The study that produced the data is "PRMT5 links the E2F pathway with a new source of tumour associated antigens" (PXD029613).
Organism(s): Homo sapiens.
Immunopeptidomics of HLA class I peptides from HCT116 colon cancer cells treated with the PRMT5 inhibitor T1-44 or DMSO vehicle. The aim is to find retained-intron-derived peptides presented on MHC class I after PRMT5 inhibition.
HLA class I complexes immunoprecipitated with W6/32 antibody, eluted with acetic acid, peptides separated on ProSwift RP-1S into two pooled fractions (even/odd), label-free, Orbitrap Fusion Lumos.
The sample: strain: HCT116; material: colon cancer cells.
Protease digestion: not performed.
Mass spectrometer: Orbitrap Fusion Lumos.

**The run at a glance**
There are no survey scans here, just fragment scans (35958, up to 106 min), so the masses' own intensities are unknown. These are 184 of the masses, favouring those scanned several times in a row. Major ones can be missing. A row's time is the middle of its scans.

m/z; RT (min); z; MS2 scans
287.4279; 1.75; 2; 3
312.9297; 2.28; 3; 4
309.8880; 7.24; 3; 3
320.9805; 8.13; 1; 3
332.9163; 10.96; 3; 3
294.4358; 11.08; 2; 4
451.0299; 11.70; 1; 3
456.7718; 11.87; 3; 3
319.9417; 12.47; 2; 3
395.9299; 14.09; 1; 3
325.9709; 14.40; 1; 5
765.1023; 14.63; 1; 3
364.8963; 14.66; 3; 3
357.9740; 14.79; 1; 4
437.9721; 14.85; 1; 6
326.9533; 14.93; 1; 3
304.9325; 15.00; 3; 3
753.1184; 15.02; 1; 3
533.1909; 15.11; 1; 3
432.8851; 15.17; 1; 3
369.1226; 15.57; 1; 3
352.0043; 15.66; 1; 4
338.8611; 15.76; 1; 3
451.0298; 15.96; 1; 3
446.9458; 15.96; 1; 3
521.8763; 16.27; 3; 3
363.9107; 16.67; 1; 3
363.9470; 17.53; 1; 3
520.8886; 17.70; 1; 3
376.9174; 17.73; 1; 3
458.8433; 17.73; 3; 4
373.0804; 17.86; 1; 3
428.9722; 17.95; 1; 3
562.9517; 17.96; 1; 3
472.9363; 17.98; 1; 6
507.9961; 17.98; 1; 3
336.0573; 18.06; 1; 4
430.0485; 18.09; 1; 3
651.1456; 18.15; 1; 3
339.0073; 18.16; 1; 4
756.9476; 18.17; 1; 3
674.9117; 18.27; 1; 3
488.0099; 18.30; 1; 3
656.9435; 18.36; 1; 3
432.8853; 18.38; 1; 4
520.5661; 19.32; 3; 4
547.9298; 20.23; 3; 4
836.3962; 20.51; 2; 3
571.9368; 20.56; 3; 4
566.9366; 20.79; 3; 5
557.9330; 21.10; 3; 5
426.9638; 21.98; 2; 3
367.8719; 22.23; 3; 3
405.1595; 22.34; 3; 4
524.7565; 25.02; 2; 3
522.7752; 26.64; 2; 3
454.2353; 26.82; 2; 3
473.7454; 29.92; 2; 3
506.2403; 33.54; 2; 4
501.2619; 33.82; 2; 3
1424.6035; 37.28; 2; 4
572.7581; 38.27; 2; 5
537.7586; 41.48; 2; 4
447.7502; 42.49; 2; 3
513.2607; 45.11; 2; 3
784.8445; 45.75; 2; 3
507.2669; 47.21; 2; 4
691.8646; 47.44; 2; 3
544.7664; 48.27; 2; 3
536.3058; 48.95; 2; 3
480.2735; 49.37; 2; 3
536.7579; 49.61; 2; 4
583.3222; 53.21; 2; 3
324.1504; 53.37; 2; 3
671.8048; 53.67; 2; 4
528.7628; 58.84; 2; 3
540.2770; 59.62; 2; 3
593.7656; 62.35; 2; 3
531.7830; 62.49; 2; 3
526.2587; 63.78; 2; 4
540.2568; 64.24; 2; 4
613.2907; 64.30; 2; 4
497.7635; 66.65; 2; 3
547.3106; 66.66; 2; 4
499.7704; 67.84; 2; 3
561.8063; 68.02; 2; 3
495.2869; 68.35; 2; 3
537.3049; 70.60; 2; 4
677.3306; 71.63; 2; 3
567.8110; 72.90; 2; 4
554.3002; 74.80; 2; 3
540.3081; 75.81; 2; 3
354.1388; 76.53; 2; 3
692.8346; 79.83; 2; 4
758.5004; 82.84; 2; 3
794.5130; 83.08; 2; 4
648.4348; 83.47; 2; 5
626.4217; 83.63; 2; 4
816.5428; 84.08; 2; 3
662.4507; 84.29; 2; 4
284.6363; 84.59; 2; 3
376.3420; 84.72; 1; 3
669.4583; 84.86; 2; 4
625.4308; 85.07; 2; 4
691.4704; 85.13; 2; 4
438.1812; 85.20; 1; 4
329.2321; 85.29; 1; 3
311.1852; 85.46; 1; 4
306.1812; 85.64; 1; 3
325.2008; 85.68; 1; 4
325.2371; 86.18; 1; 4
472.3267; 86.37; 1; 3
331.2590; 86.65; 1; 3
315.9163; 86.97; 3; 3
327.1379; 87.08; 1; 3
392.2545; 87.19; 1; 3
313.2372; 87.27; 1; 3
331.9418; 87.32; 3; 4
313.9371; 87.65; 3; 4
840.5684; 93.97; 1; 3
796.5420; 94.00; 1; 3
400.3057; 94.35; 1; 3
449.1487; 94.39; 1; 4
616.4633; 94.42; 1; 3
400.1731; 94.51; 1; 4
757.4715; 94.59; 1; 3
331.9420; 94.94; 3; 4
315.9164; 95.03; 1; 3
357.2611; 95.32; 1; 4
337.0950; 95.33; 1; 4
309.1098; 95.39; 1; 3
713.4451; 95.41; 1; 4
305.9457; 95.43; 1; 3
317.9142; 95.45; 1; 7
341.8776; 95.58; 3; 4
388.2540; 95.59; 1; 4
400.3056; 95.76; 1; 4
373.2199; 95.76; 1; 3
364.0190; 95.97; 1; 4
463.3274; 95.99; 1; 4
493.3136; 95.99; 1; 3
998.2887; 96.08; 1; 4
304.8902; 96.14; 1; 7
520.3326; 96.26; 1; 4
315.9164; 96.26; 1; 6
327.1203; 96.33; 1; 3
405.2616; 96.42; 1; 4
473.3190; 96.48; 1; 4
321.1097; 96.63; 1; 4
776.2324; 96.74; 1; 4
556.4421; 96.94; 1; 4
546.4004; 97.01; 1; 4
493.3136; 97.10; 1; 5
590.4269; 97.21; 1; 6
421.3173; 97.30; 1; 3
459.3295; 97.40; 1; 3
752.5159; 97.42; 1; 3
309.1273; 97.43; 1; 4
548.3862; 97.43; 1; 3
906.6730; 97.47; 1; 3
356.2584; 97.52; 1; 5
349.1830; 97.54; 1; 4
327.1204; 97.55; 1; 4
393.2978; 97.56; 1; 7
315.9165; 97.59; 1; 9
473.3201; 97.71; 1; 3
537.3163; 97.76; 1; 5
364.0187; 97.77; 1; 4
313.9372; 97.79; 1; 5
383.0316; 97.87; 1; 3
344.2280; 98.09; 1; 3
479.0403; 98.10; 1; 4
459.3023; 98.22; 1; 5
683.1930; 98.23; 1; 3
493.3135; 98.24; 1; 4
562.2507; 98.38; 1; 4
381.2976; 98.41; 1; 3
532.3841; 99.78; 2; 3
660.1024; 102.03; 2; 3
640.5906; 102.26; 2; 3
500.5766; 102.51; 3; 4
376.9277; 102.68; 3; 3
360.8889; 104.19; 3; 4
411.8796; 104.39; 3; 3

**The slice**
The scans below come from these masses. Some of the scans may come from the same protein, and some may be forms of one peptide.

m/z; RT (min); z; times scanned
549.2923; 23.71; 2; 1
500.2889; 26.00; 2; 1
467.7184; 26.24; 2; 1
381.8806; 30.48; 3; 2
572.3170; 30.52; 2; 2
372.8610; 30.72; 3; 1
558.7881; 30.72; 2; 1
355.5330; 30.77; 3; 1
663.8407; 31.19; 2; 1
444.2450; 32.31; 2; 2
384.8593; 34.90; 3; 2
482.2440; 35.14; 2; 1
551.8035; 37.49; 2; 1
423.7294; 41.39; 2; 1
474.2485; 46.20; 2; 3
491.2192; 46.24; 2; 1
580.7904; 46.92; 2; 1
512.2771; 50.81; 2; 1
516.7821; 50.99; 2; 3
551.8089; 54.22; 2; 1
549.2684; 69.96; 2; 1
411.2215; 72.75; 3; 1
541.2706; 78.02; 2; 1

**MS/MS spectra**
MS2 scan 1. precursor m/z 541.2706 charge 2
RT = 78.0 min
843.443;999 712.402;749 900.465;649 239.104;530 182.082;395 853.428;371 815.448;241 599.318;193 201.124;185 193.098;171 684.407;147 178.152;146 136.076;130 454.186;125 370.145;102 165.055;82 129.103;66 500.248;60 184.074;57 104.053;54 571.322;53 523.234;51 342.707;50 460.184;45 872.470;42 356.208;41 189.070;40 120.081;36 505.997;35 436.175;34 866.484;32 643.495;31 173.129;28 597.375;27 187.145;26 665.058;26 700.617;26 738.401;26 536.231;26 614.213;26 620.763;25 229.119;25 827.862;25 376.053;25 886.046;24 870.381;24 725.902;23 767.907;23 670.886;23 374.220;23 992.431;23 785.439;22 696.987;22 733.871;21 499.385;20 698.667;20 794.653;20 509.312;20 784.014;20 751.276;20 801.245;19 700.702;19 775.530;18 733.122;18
Best hit: DLDRVLMGY
Reliability: almost certain
Peak identities: b7 = 843.443 | b6 = 712.402 | b8 = 900.465 | y2 = 239.104 | y1 = 182.082 | y7 = 853.428 | a7 = 815.448 | b5 = 599.318 | a2 = 201.124 | a6 = 684.407 | immonium Y = 136.076 | y3 = 370.145 | b4 = 500.248 | immonium M = 104.053 | a5 = 571.322 | a8 = 872.470 | int(MG) = 189.070 | y6 = 738.401 | b2 = 229.119

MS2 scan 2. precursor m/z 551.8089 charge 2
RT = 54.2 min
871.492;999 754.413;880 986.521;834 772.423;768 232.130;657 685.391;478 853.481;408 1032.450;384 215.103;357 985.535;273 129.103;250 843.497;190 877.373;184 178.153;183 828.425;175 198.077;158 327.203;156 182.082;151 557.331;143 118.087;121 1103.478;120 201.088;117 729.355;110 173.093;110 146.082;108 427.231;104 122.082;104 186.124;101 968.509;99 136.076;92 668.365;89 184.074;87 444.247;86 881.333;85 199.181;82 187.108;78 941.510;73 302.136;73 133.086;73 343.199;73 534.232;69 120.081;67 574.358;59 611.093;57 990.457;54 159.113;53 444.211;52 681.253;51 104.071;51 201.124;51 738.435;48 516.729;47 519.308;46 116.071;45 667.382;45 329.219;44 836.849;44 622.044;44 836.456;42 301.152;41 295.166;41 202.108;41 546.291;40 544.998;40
Best hit: KLSDLQSVNV
Reliability: almost certain
Peak identities: b8 = 871.492 | b7-H2O = 754.413 | b7 = 772.423 | y2 = 232.130 | b6 = 685.391 | b8-H2O = 853.481 | y2-NH3 = 215.103 | b9 = 985.535 | a8 = 843.497 | b5 = 557.331 | y1 = 118.087 | b9-NH3 = 968.509 | b6-NH3 = 668.365 | b4 = 444.247 | int(SV) = 187.108 | b6++ = 343.199 | int(SV-CO) = 159.113 | int(SDLQ) = 444.211 | int(LS) = 201.124 | b6-H2O = 667.382 | b3 = 329.219 | int(SVN) = 301.152 | y5 = 546.291

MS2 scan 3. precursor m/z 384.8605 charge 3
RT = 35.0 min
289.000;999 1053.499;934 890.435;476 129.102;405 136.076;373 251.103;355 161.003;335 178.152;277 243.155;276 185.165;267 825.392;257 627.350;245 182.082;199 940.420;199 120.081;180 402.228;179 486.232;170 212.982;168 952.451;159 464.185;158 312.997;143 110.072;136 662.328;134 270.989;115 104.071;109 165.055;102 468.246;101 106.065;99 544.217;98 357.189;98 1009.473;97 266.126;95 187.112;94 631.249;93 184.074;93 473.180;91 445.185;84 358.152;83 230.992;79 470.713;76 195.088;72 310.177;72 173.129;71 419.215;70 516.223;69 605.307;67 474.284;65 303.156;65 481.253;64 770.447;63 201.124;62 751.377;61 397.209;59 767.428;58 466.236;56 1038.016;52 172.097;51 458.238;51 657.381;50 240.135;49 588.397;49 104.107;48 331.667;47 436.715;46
Best hit: VIDYGHASKY
Reliability: almost certain
Peak identities: y9 = 1053.499 | immonium Y = 136.076 | a2 = 185.165 | y7 = 825.392 | y1 = 182.082 | y8 = 940.420 | immonium H = 110.072 | y6 = 662.328 | y4 = 468.246 | int(GHA) = 266.126 | int(DYGH) = 473.180 | int(YGH) = 358.152 | y8++ = 470.713 | y2 = 310.177 | y5 = 605.307 | y5++ = 303.156 | y3 = 397.209 | y6++ = 331.667

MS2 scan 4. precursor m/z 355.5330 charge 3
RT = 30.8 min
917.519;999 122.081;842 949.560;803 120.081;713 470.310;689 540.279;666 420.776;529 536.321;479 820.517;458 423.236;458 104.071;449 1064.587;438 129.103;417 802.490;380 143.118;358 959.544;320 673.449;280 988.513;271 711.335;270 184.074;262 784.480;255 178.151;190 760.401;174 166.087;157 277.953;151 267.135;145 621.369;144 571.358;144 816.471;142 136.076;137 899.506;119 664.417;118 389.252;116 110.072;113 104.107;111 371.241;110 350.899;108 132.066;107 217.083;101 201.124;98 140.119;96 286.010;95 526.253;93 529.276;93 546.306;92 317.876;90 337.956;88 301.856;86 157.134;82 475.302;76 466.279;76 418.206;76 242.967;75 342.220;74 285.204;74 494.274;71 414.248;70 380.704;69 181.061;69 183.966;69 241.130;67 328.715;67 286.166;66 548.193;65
Best hit: DERKLRTF
Reliability: almost certain
Peak identities: y7 = 949.560 | immonium F = 120.081 | y4 = 536.321 | y6 = 820.517 | y3 = 423.236 | precursor = 1064.587 | y1 = 166.087 | y2 = 267.135 | b7 = 899.506 | y5 = 664.417 | int(LRT) = 371.241 | a2 = 217.083 | b4 = 529.276 | y7-H2O++ = 466.279 | int(ERK) = 414.248

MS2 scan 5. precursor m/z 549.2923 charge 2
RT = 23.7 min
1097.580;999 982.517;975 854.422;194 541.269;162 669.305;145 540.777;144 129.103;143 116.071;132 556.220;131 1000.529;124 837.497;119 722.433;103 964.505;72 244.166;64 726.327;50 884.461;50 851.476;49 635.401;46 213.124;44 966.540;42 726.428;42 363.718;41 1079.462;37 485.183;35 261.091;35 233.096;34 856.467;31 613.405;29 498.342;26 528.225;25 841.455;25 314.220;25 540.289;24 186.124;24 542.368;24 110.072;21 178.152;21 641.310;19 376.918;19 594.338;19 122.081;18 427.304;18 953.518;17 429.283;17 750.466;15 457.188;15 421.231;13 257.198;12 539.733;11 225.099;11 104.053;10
Best hit: MESHAIGKKP
Reliability: almost certain
Peak identities: precursor = 1097.580 | b9 = 982.517 | b8 = 854.422 | b6 = 669.305 | precursor-NH3++ = 540.777 | y1 = 116.071 | b5 = 556.220 | y8 = 837.497 | b9-H2O = 964.505 | y2 = 244.166 | b7 = 726.327 | y9 = 966.540 | b4 = 485.183 | b2 = 261.091 | a2 = 233.096 | y6 = 613.405 | a5 = 528.225 | int(GKK) = 314.220 | precursor-H2O++ = 540.289 | int(GK) = 186.124 | y5 = 542.368 | immonium H = 110.072 | a6 = 641.310 | int(IGKK) = 427.304 | y4 = 429.283 | y7 = 750.466 | a4 = 457.188 | int(KK) = 257.198 | int(SH) = 225.099 | immonium M = 104.053

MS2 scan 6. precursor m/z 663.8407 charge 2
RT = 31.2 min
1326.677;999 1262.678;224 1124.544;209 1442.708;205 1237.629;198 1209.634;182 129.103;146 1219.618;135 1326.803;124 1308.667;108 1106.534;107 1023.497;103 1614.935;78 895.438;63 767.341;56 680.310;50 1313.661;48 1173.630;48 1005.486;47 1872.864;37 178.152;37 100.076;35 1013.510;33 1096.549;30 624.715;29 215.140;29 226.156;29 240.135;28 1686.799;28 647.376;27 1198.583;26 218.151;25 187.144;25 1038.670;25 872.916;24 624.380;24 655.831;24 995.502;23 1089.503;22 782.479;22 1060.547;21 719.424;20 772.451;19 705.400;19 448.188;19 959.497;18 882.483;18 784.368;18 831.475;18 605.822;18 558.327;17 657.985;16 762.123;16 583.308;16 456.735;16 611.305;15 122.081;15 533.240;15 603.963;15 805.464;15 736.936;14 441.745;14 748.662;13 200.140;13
Best hit: KEM(+15.99)QFSKQTIA
Reliability: almost certain
Peak identities: precursor = 1326.677 | b9 = 1124.544 | b10 = 1237.629 | a10 = 1209.634 | b10-H2O = 1219.618 | b9-H2O = 1106.534 | b8 = 1023.497 | b7 = 895.438 | b6 = 767.341 | b5 = 680.310 | b10-CH4SO = 1173.630 | b8-H2O = 1005.486 | a9 = 1096.549 | b2-H2O = 240.135 | y6 = 647.376 | y10 = 1198.583 | a8 = 995.502 | b9-CH4SO = 1060.547 | b8-CH4SO = 959.497 | b4 = 533.240

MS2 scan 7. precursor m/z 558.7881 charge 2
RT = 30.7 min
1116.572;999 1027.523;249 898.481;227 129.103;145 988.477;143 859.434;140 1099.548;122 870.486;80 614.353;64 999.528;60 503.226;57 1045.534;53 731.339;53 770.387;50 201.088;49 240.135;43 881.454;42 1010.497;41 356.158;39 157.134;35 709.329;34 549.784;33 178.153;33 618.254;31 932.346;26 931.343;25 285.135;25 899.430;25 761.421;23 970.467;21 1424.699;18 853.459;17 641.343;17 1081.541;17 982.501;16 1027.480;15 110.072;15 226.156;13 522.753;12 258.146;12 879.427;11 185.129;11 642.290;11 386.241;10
Best hit: KEKLDFHEA
Reliability: almost certain
Peak identities: precursor = 1116.572 | b8 = 1027.523 | b7 = 898.481 | y8 = 988.477 | y7 = 859.434 | a7 = 870.486 | b5 = 614.353 | a8 = 999.528 | y4 = 503.226 | y6 = 731.339 | y2-H2O = 201.088 | b2-H2O = 240.135 | b7-NH3 = 881.454 | b8-NH3 = 1010.497 | y3 = 356.158 | precursor-H2O++ = 549.784 | y5 = 618.254 | int(FH) = 285.135 | b6 = 761.421 | y8-H2O = 970.467 | immonium H = 110.072 | b2 = 258.146 | b3 = 386.241

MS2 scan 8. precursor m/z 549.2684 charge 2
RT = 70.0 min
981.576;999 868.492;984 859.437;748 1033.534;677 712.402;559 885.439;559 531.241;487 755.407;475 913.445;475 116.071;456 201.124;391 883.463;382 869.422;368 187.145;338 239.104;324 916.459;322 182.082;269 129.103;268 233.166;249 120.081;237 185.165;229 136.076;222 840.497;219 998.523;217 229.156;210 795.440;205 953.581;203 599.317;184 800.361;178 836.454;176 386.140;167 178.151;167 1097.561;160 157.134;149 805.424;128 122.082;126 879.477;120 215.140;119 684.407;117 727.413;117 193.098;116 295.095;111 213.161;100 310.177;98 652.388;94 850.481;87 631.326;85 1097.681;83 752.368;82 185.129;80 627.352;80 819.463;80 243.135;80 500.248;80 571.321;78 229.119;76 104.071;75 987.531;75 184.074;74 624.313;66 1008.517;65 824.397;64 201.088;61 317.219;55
Compared with scan 1, this peptide measures about 16.00 Da heavier. Recurring here: that scan's b2, b4, b5, b6, y1 and y2. Shifted by that mass: that scan's b7 to 859.437, b8 to 916.459, y3 to 386.140, y7 to 869.422.
Best hit: DLDRVLM(+15.99)GY
Reliability: almost certain
Peak identities: b7 = 859.437 | b6 = 712.402 | a2 = 201.124 | y7 = 869.422 | y2 = 239.104 | b8 = 916.459 | y1 = 182.082 | immonium Y = 136.076 | b7-CH4SO = 795.440 | b5 = 599.317 | y3 = 386.140 | y7-CH4SO = 805.424 | a6 = 684.407 | b4 = 500.248 | a5 = 571.321 | b2 = 229.119

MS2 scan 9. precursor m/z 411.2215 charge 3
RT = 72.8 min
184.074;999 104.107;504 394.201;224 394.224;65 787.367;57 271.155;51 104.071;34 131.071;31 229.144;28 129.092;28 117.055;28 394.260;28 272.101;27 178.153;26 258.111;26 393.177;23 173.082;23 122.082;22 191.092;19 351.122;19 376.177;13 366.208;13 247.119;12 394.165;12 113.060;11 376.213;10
Best hit: unknown

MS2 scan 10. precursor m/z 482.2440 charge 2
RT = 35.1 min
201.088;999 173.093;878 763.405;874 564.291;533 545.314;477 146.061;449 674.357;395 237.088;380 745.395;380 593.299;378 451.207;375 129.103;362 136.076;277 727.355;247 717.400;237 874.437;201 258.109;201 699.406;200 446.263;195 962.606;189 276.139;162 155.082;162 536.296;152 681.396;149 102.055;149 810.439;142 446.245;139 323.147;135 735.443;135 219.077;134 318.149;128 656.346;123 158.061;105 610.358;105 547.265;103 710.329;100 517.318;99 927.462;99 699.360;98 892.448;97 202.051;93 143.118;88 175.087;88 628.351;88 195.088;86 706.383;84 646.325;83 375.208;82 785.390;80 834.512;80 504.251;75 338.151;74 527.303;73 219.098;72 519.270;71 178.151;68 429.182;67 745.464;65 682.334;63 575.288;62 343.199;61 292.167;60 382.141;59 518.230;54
Best hit: AEGLM(+15.99)KVEA
Reliability: almost certain
Peak identities: b2 = 201.088 | a2 = 173.093 | y7 = 763.405 | b7 = 745.395 | y5 = 593.299 | a7 = 717.400 | b8 = 874.437 | b3 = 258.109 | y7-CH4SO = 699.406 | y4 = 446.263 | b7-CH4SO = 681.396 | immonium E = 102.055 | b8-CH4SO = 810.439 | int(GLM(+15.99)K) = 446.245 | int(GLM(+15.99)) = 318.149 | y8 = 892.448 | y6 = 706.383 | b6 = 646.325 | int(M(+15.99)KV) = 375.208 | int(M(+15.99)KVE) = 504.251 | y2 = 219.098 | y5-H2O = 575.288 | b5 = 518.230

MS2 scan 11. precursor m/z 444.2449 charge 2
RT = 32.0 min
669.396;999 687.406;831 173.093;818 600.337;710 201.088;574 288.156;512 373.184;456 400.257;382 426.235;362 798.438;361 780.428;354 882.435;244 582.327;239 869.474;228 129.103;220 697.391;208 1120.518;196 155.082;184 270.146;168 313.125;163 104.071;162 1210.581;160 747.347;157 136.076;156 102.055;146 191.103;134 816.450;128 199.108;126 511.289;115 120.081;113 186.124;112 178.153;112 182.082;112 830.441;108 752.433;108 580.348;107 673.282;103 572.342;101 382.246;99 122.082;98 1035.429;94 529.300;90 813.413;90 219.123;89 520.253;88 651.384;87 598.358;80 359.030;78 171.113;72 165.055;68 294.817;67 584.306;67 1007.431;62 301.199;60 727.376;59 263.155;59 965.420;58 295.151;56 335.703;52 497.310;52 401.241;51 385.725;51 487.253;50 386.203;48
Best hit: AEGKTLPTA
Reliability: almost certain
Peak identities: y7-H2O = 669.396 | y7 = 687.406 | a2 = 173.093 | b6 = 600.337 | b2 = 201.088 | y3 = 288.156 | int(GKTL) = 400.257 | b8 = 798.438 | b8-H2O = 780.428 | b6-H2O = 582.327 | b7 = 697.391 | y3-H2O = 270.146 | immonium E = 102.055 | y2 = 191.103 | y8 = 816.450 | int(PT) = 199.108 | int(GK) = 186.124 | a6 = 572.342 | int(PT-CO) = 171.113 | y4 = 401.241 | b5 = 487.253 | b4 = 386.203

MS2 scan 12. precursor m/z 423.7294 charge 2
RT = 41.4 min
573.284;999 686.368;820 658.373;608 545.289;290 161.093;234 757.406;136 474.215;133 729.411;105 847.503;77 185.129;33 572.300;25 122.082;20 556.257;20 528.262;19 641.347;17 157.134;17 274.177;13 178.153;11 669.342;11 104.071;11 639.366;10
Best hit: REMGVIAA
Reliability: almost certain
Peak identities: b5 = 573.284 | b6 = 686.368 | a6 = 658.373 | a5 = 545.289 | y2 = 161.093 | b7 = 757.406 | b4 = 474.215 | a7 = 729.411 | int(IA) = 185.129 | b5-NH3 = 556.257 | int(IA-CO) = 157.134 | y3 = 274.177 | b6-NH3 = 669.342

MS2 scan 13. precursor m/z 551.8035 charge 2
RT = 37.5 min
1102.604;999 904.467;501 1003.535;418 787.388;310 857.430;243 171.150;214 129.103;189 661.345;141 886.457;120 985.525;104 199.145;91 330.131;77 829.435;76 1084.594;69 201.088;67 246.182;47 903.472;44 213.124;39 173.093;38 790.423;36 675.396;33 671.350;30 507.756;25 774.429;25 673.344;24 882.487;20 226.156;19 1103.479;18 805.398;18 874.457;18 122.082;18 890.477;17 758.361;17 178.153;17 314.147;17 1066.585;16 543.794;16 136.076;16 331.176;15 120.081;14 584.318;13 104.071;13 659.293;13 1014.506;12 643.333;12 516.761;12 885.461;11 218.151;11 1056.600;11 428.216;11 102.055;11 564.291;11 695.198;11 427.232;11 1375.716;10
Best hit: VVNDRSWKV
Reliability: almost certain
Peak identities: precursor = 1102.604 | y7 = 904.467 | y8 = 1003.535 | b7 = 857.430 | a2 = 171.150 | y7-H2O = 886.457 | b8 = 985.525 | b2 = 199.145 | a7 = 829.435 | y2 = 246.182 | y6 = 790.423 | y5 = 675.396 | b6 = 671.350 | b5 = 584.318 | b4 = 428.216

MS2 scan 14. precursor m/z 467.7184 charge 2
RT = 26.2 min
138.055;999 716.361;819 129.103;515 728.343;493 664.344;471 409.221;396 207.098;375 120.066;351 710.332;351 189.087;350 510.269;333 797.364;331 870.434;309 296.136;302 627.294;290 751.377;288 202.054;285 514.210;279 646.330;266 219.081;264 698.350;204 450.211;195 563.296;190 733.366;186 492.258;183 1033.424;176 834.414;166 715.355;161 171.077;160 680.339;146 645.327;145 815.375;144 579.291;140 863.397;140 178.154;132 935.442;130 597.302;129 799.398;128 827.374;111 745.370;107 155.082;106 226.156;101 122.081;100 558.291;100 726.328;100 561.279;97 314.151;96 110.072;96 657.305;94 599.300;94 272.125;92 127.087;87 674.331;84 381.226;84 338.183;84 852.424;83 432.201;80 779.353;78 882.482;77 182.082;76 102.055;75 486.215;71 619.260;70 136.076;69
Best hit: AM(+15.99)ASHLTST
Reliability: almost certain
Peak identities: y7 = 716.361 | b7 = 728.343 | b7-CH4SO = 664.344 | int(ASHL) = 409.221 | y2 = 207.098 | y1 = 120.066 | b7-H2O = 710.332 | y2-H2O = 189.087 | b8-H2O = 797.364 | int(ASH) = 296.136 | b6 = 627.294 | b8-CH4SO = 751.377 | b5 = 514.210 | b2 = 219.081 | y7-H2O = 698.350 | b5-CH4SO = 450.211 | b6-CH4SO = 563.296 | y6 = 645.327 | b8 = 815.375 | y8 = 863.397 | y8-CH4SO = 799.398 | b2-CH4SO = 155.082 | y5 = 558.291 | b6++ = 314.151 | immonium H = 110.072 | a6 = 599.300 | int(SHL) = 338.183 | y8++ = 432.201 | y1-H2O = 102.055 | a5 = 486.215

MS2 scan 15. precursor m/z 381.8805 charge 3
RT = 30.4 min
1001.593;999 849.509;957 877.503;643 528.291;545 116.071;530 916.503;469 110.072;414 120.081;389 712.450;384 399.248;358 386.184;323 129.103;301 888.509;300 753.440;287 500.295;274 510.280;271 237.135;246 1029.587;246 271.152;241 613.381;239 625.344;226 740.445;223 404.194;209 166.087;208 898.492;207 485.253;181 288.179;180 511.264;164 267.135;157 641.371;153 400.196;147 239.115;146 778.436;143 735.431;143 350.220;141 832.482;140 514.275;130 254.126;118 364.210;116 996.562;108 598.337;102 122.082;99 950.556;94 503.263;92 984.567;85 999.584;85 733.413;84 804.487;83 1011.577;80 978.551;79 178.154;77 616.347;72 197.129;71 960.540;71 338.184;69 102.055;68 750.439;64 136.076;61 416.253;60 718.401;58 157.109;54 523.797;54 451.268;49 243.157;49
Best hit: RNKEIVHTF
Reliability: almost certain
Peak identities: a7 = 849.509 | b7 = 877.503 | b4 = 528.291 | immonium H = 110.072 | immonium F = 120.081 | a6 = 712.450 | b3 = 399.248 | y3-H2O = 386.184 | a4 = 500.295 | b4-H2O = 510.280 | b2 = 271.152 | a5 = 613.381 | b6 = 740.445 | y3 = 404.194 | y1 = 166.087 | y4-H2O = 485.253 | b4-NH3 = 511.264 | y2 = 267.135 | b5 = 641.371 | int(IVH) = 350.220 | b2-NH3 = 254.126 | y5-H2O = 598.337 | a8 = 950.556 | y4 = 503.263 | b8 = 978.551 | y5 = 616.347 | b8-H2O = 960.540 | int(VHT) = 338.184 | immonium E = 102.055 | int(IVHT) = 451.268 | a2 = 243.157

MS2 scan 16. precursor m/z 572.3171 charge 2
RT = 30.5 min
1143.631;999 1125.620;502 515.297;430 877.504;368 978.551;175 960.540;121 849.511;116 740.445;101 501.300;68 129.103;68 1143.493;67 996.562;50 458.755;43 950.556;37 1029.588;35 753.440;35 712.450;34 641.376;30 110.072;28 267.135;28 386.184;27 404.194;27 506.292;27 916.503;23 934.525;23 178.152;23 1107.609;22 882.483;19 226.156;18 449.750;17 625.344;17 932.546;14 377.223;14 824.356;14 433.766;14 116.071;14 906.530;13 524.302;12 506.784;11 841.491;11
The same neutral mass as scan 15, at another charge and at about the same time. The peaks in common include that scan's b5, b6, b7, b8, y2 and y3.
Best hit: RNKEIVHTF
Reliability: highly likely
Lower-ranked matches: NLKRDLTHF, less likely
Peak identities (top candidate): precursor = 1143.631 | b7 = 877.504 | b8 = 978.551 | b8-H2O = 960.540 | a7 = 849.511 | b6 = 740.445 | a8 = 950.556 | a6 = 712.450 | b5 = 641.376 | immonium H = 110.072 | y2 = 267.135 | y3-H2O = 386.184 | y3 = 404.194

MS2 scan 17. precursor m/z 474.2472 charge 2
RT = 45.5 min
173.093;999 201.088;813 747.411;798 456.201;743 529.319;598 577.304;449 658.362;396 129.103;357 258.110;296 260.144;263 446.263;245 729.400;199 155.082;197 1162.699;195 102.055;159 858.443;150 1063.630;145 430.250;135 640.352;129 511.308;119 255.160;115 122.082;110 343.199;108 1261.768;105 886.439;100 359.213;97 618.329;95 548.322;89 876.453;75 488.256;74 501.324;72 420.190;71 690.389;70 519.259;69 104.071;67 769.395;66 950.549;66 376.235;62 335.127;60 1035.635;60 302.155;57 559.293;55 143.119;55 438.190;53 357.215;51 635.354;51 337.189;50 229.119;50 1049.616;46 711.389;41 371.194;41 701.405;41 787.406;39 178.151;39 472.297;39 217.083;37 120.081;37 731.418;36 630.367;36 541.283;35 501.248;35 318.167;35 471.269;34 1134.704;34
Relative to scan 10, the neutral mass is about 15.99 Da lighter. The peaks in common include that scan's b2, b3 and y4. Moved by the same mass: that scan's b7 to 729.400, b8 to 858.443, y5 to 577.304, y6 to 690.389, y7 to 747.411.
Best hit: AEGLMKVEA
Reliability: almost certain
Peak identities: a2 = 173.093 | b2 = 201.088 | y7 = 747.411 | y5 = 577.304 | b3 = 258.110 | int(MK) = 260.144 | y4 = 446.263 | b7 = 729.400 | immonium E = 102.055 | b8 = 858.443 | int(GLMK) = 430.250 | a4 = 343.199 | int(MKV) = 359.213 | y8 = 876.453 | int(MKVE) = 488.256 | y6 = 690.389 | int(GLM) = 302.155 | y5-H2O = 559.293 | int(KVE) = 357.215 | y6-NH3++ = 337.189 | int(VE) = 229.119 | b7-H2O = 711.389 | b4 = 371.194 | a7 = 701.405 | int(LMKV) = 472.297 | y3 = 318.167

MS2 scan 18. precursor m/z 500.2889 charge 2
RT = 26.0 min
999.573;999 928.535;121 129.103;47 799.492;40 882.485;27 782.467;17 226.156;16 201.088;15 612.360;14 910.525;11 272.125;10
Best hit: AEAVQRVRA
Reliability: almost certain
Peak identities: precursor = 999.573 | y8 = 928.535 | y7 = 799.492 | y7-NH3 = 782.467 | b2 = 201.088 | y5-NH3 = 612.360 | b8 = 910.525 | b3 = 272.125

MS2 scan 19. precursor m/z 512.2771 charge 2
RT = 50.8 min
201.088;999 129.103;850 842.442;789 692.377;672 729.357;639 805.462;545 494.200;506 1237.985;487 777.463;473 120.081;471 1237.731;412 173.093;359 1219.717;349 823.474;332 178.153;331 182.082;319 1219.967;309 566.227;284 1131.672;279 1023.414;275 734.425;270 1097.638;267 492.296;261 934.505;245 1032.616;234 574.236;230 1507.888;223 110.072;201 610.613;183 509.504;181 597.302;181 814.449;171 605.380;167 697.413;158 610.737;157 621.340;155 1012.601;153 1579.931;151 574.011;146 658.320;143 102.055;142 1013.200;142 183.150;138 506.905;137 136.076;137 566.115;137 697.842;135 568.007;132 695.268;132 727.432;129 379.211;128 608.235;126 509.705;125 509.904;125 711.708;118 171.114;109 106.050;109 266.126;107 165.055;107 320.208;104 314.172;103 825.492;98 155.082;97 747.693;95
Best hit: AELIHQIEA
Reliability: almost certain
Peak identities: b2 = 201.088 | b6 = 692.377 | b7 = 805.462 | a7 = 777.463 | a2 = 173.093 | y7 = 823.474 | int(LIHQ) = 492.296 | b8 = 934.505 | immonium H = 110.072 | y5 = 597.302 | immonium E = 102.055 | int(IHQ) = 379.211 | b3 = 314.172

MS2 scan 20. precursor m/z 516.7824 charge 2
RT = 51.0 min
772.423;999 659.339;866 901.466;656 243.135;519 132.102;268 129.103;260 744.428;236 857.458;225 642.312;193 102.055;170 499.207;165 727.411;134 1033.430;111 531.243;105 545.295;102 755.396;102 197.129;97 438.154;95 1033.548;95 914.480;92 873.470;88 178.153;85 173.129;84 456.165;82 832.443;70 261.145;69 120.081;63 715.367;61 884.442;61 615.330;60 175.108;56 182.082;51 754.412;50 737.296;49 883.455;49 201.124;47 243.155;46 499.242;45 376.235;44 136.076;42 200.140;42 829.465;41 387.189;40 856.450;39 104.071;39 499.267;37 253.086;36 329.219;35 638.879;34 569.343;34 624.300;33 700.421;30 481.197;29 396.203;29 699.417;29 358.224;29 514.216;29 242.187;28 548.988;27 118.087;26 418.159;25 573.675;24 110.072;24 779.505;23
Best hit: KLSSENIEL
Reliability: almost certain
Peak identities: b7 = 772.423 | b6 = 659.339 | b8 = 901.466 | y2-H2O = 243.135 | y1 = 132.102 | a7 = 744.428 | b6-NH3 = 642.312 | immonium E = 102.055 | b5 = 545.295 | b7-NH3 = 755.396 | a8 = 873.470 | int(LS-CO) = 173.129 | y2 = 261.145 | b8-NH3 = 884.442 | b7-H2O = 754.412 | b8-H2O = 883.455 | int(LS) = 201.124 | b3 = 329.219 | b2 = 242.187 | int(SSEN) = 418.159

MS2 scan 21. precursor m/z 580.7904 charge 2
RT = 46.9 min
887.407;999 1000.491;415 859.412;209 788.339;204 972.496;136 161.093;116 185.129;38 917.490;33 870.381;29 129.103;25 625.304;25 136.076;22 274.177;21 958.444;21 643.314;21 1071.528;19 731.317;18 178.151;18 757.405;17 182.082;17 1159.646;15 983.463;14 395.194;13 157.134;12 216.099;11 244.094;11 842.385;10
Against scan 12, the neutral mass is about 314.12 Da heavier. Recurring here: scan 12's y2 and y3. Shifted by that mass: that scan's b4 to 788.339 (b7 here), b5 to 887.407 (b8 here), b6 to 1000.491 (b9 here), b7 to 1071.528 (b10 here).
Best hit: NEAREMGVIAA
Reliability: almost certain
Peak identities: b8 = 887.407 | b9 = 1000.491 | a8 = 859.412 | b7 = 788.339 | a9 = 972.496 | y2 = 161.093 | int(IA) = 185.129 | y9 = 917.490 | b8-NH3 = 870.381 | y3 = 274.177 | b10 = 1071.528 | b6 = 731.317 | b9-NH3 = 983.463 | int(IA-CO) = 157.134 | a2 = 216.099 | b2 = 244.094

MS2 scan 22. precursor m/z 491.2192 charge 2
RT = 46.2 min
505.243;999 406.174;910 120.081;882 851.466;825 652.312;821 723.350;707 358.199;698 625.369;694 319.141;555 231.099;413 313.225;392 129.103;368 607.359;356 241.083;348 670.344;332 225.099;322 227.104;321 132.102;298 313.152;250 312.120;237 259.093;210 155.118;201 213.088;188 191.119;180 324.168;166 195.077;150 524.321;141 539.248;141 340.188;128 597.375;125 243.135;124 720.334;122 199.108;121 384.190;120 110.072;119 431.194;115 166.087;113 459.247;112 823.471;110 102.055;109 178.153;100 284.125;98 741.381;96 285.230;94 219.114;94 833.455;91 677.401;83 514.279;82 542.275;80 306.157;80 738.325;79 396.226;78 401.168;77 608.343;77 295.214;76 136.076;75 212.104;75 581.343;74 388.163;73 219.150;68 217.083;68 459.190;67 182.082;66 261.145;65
Best hit: EEAFVSHY
Reliability: almost certain
Peak identities: y4 = 505.243 | y3 = 406.174 | immonium F = 120.081 | y5 = 652.312 | y6 = 723.350 | y2 = 319.141 | a2 = 231.099 | b2-H2O = 241.083 | int(SH) = 225.099 | b3-H2O = 312.120 | b2 = 259.093 | int(AF-CO) = 191.119 | int(VSH) = 324.168 | immonium H = 110.072 | a1 = 102.055 | int(AF) = 219.114 | int(VSH-H2O) = 306.157 | immonium Y = 136.076 | y3-H2O = 388.163 | b4-H2O = 459.190 | y1 = 182.082

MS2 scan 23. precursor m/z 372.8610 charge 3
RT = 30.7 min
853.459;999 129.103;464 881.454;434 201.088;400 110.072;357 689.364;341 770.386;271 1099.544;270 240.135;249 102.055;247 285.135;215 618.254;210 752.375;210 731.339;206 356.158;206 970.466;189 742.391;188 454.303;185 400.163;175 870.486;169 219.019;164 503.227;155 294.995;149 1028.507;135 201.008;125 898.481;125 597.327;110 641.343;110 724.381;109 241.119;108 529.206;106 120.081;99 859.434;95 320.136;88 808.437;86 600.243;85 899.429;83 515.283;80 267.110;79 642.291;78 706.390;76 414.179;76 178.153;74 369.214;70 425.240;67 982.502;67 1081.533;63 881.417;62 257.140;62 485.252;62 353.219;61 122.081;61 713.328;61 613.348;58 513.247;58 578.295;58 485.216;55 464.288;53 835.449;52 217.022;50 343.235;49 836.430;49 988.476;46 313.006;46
Same neutral mass as scan 7, at another charge and at about the same time. Recurring here: scan 7's b7, y3, y4, y5, y6, y7 and y8.
Best hit: KEKLDFHEA
Reliability: almost certain
Peak identities: b7-NH3 = 881.454 | y2-H2O = 201.088 | immonium H = 110.072 | b2-H2O = 240.135 | immonium E = 102.055 | y5 = 618.254 | y6 = 731.339 | y3 = 356.158 | y8-H2O = 970.466 | int(DFH) = 400.163 | a7 = 870.486 | y4 = 503.227 | b7 = 898.481 | b5-NH3 = 597.327 | b2-NH3 = 241.119 | int(DFHE) = 529.206 | immonium F = 120.081 | y7 = 859.434 | y5-H2O = 600.243 | int(FHE) = 414.179 | b3-NH3 = 369.214 | y6-H2O = 713.328 | int(LDFH) = 513.247 | y4-H2O = 485.216 | y8 = 988.476

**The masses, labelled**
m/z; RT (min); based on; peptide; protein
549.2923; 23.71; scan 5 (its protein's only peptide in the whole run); MESHAIGKKP; SNAPC3 (rests on one peptide)
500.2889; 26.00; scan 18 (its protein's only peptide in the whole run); AEAVQRVRA; NOL6 (rests on one peptide)
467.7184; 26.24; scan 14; AM(+15.99)ASHLTST; RBM4
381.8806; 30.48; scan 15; RNKEIVHTF; WDR36
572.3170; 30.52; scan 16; RNKEIVHTF; WDR36
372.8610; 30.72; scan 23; KEKLDFHEA; ZNF638
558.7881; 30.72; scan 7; KEKLDFHEA; ZNF638
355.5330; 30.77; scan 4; DERKLRTF; RPS6
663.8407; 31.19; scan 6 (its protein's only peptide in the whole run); KEM(+15.99)QFSKQTIA; CENPS (rests on one peptide)
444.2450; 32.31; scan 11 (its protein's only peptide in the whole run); AEGKTLPTA; SETD1A (rests on one peptide)
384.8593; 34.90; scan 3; VIDYGHASKY; ZNF638
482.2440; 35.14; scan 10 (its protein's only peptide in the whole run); AEGLM(+15.99)KVEA; SLC38A10 (rests on one peptide)
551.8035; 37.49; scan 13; VVNDRSWKV; MIX23
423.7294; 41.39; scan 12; REMGVIAA; CSDE1
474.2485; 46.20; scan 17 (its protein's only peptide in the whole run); AEGLMKVEA; SLC38A10 (rests on one peptide)
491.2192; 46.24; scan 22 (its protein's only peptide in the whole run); EEAFVSHY; DENND1A (rests on one peptide)
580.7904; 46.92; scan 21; NEAREMGVIAA; CSDE1
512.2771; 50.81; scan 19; AELIHQIEA; CEP290
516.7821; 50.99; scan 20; KLSSENIEL; CEP290
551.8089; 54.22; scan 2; KLSDLQSVNV; NISCH
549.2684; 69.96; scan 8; DLDRVLM(+15.99)GY; NISCH
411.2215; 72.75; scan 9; unknown; -
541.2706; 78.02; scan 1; DLDRVLMGY; NISCH

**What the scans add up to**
- Scans 1, 2 and 8: 2 peptides of Nischarin (NISCH, Q9Y2I1). These scans cover residues 1228-1237 and 1415-1423 of its 1504 residues.
- Scans 3, 7 and 23: 2 peptides of Zinc finger protein 638 (ZNF638, Q14966). These scans cover residues 84-92 and 208-217 of its 1978 residues.
- Scans 12 and 21: 2 peptides of Cold shock domain-containing protein E1 (CSDE1, O75534). These scans cover residues 345-355 of its 798 residues.
- Scans 19 and 20: 2 peptides of Centrosomal protein of 290 kDa (CEP290, O15078). These scans cover residues 2067-2075 and 2356-2364 of its 2479 residues.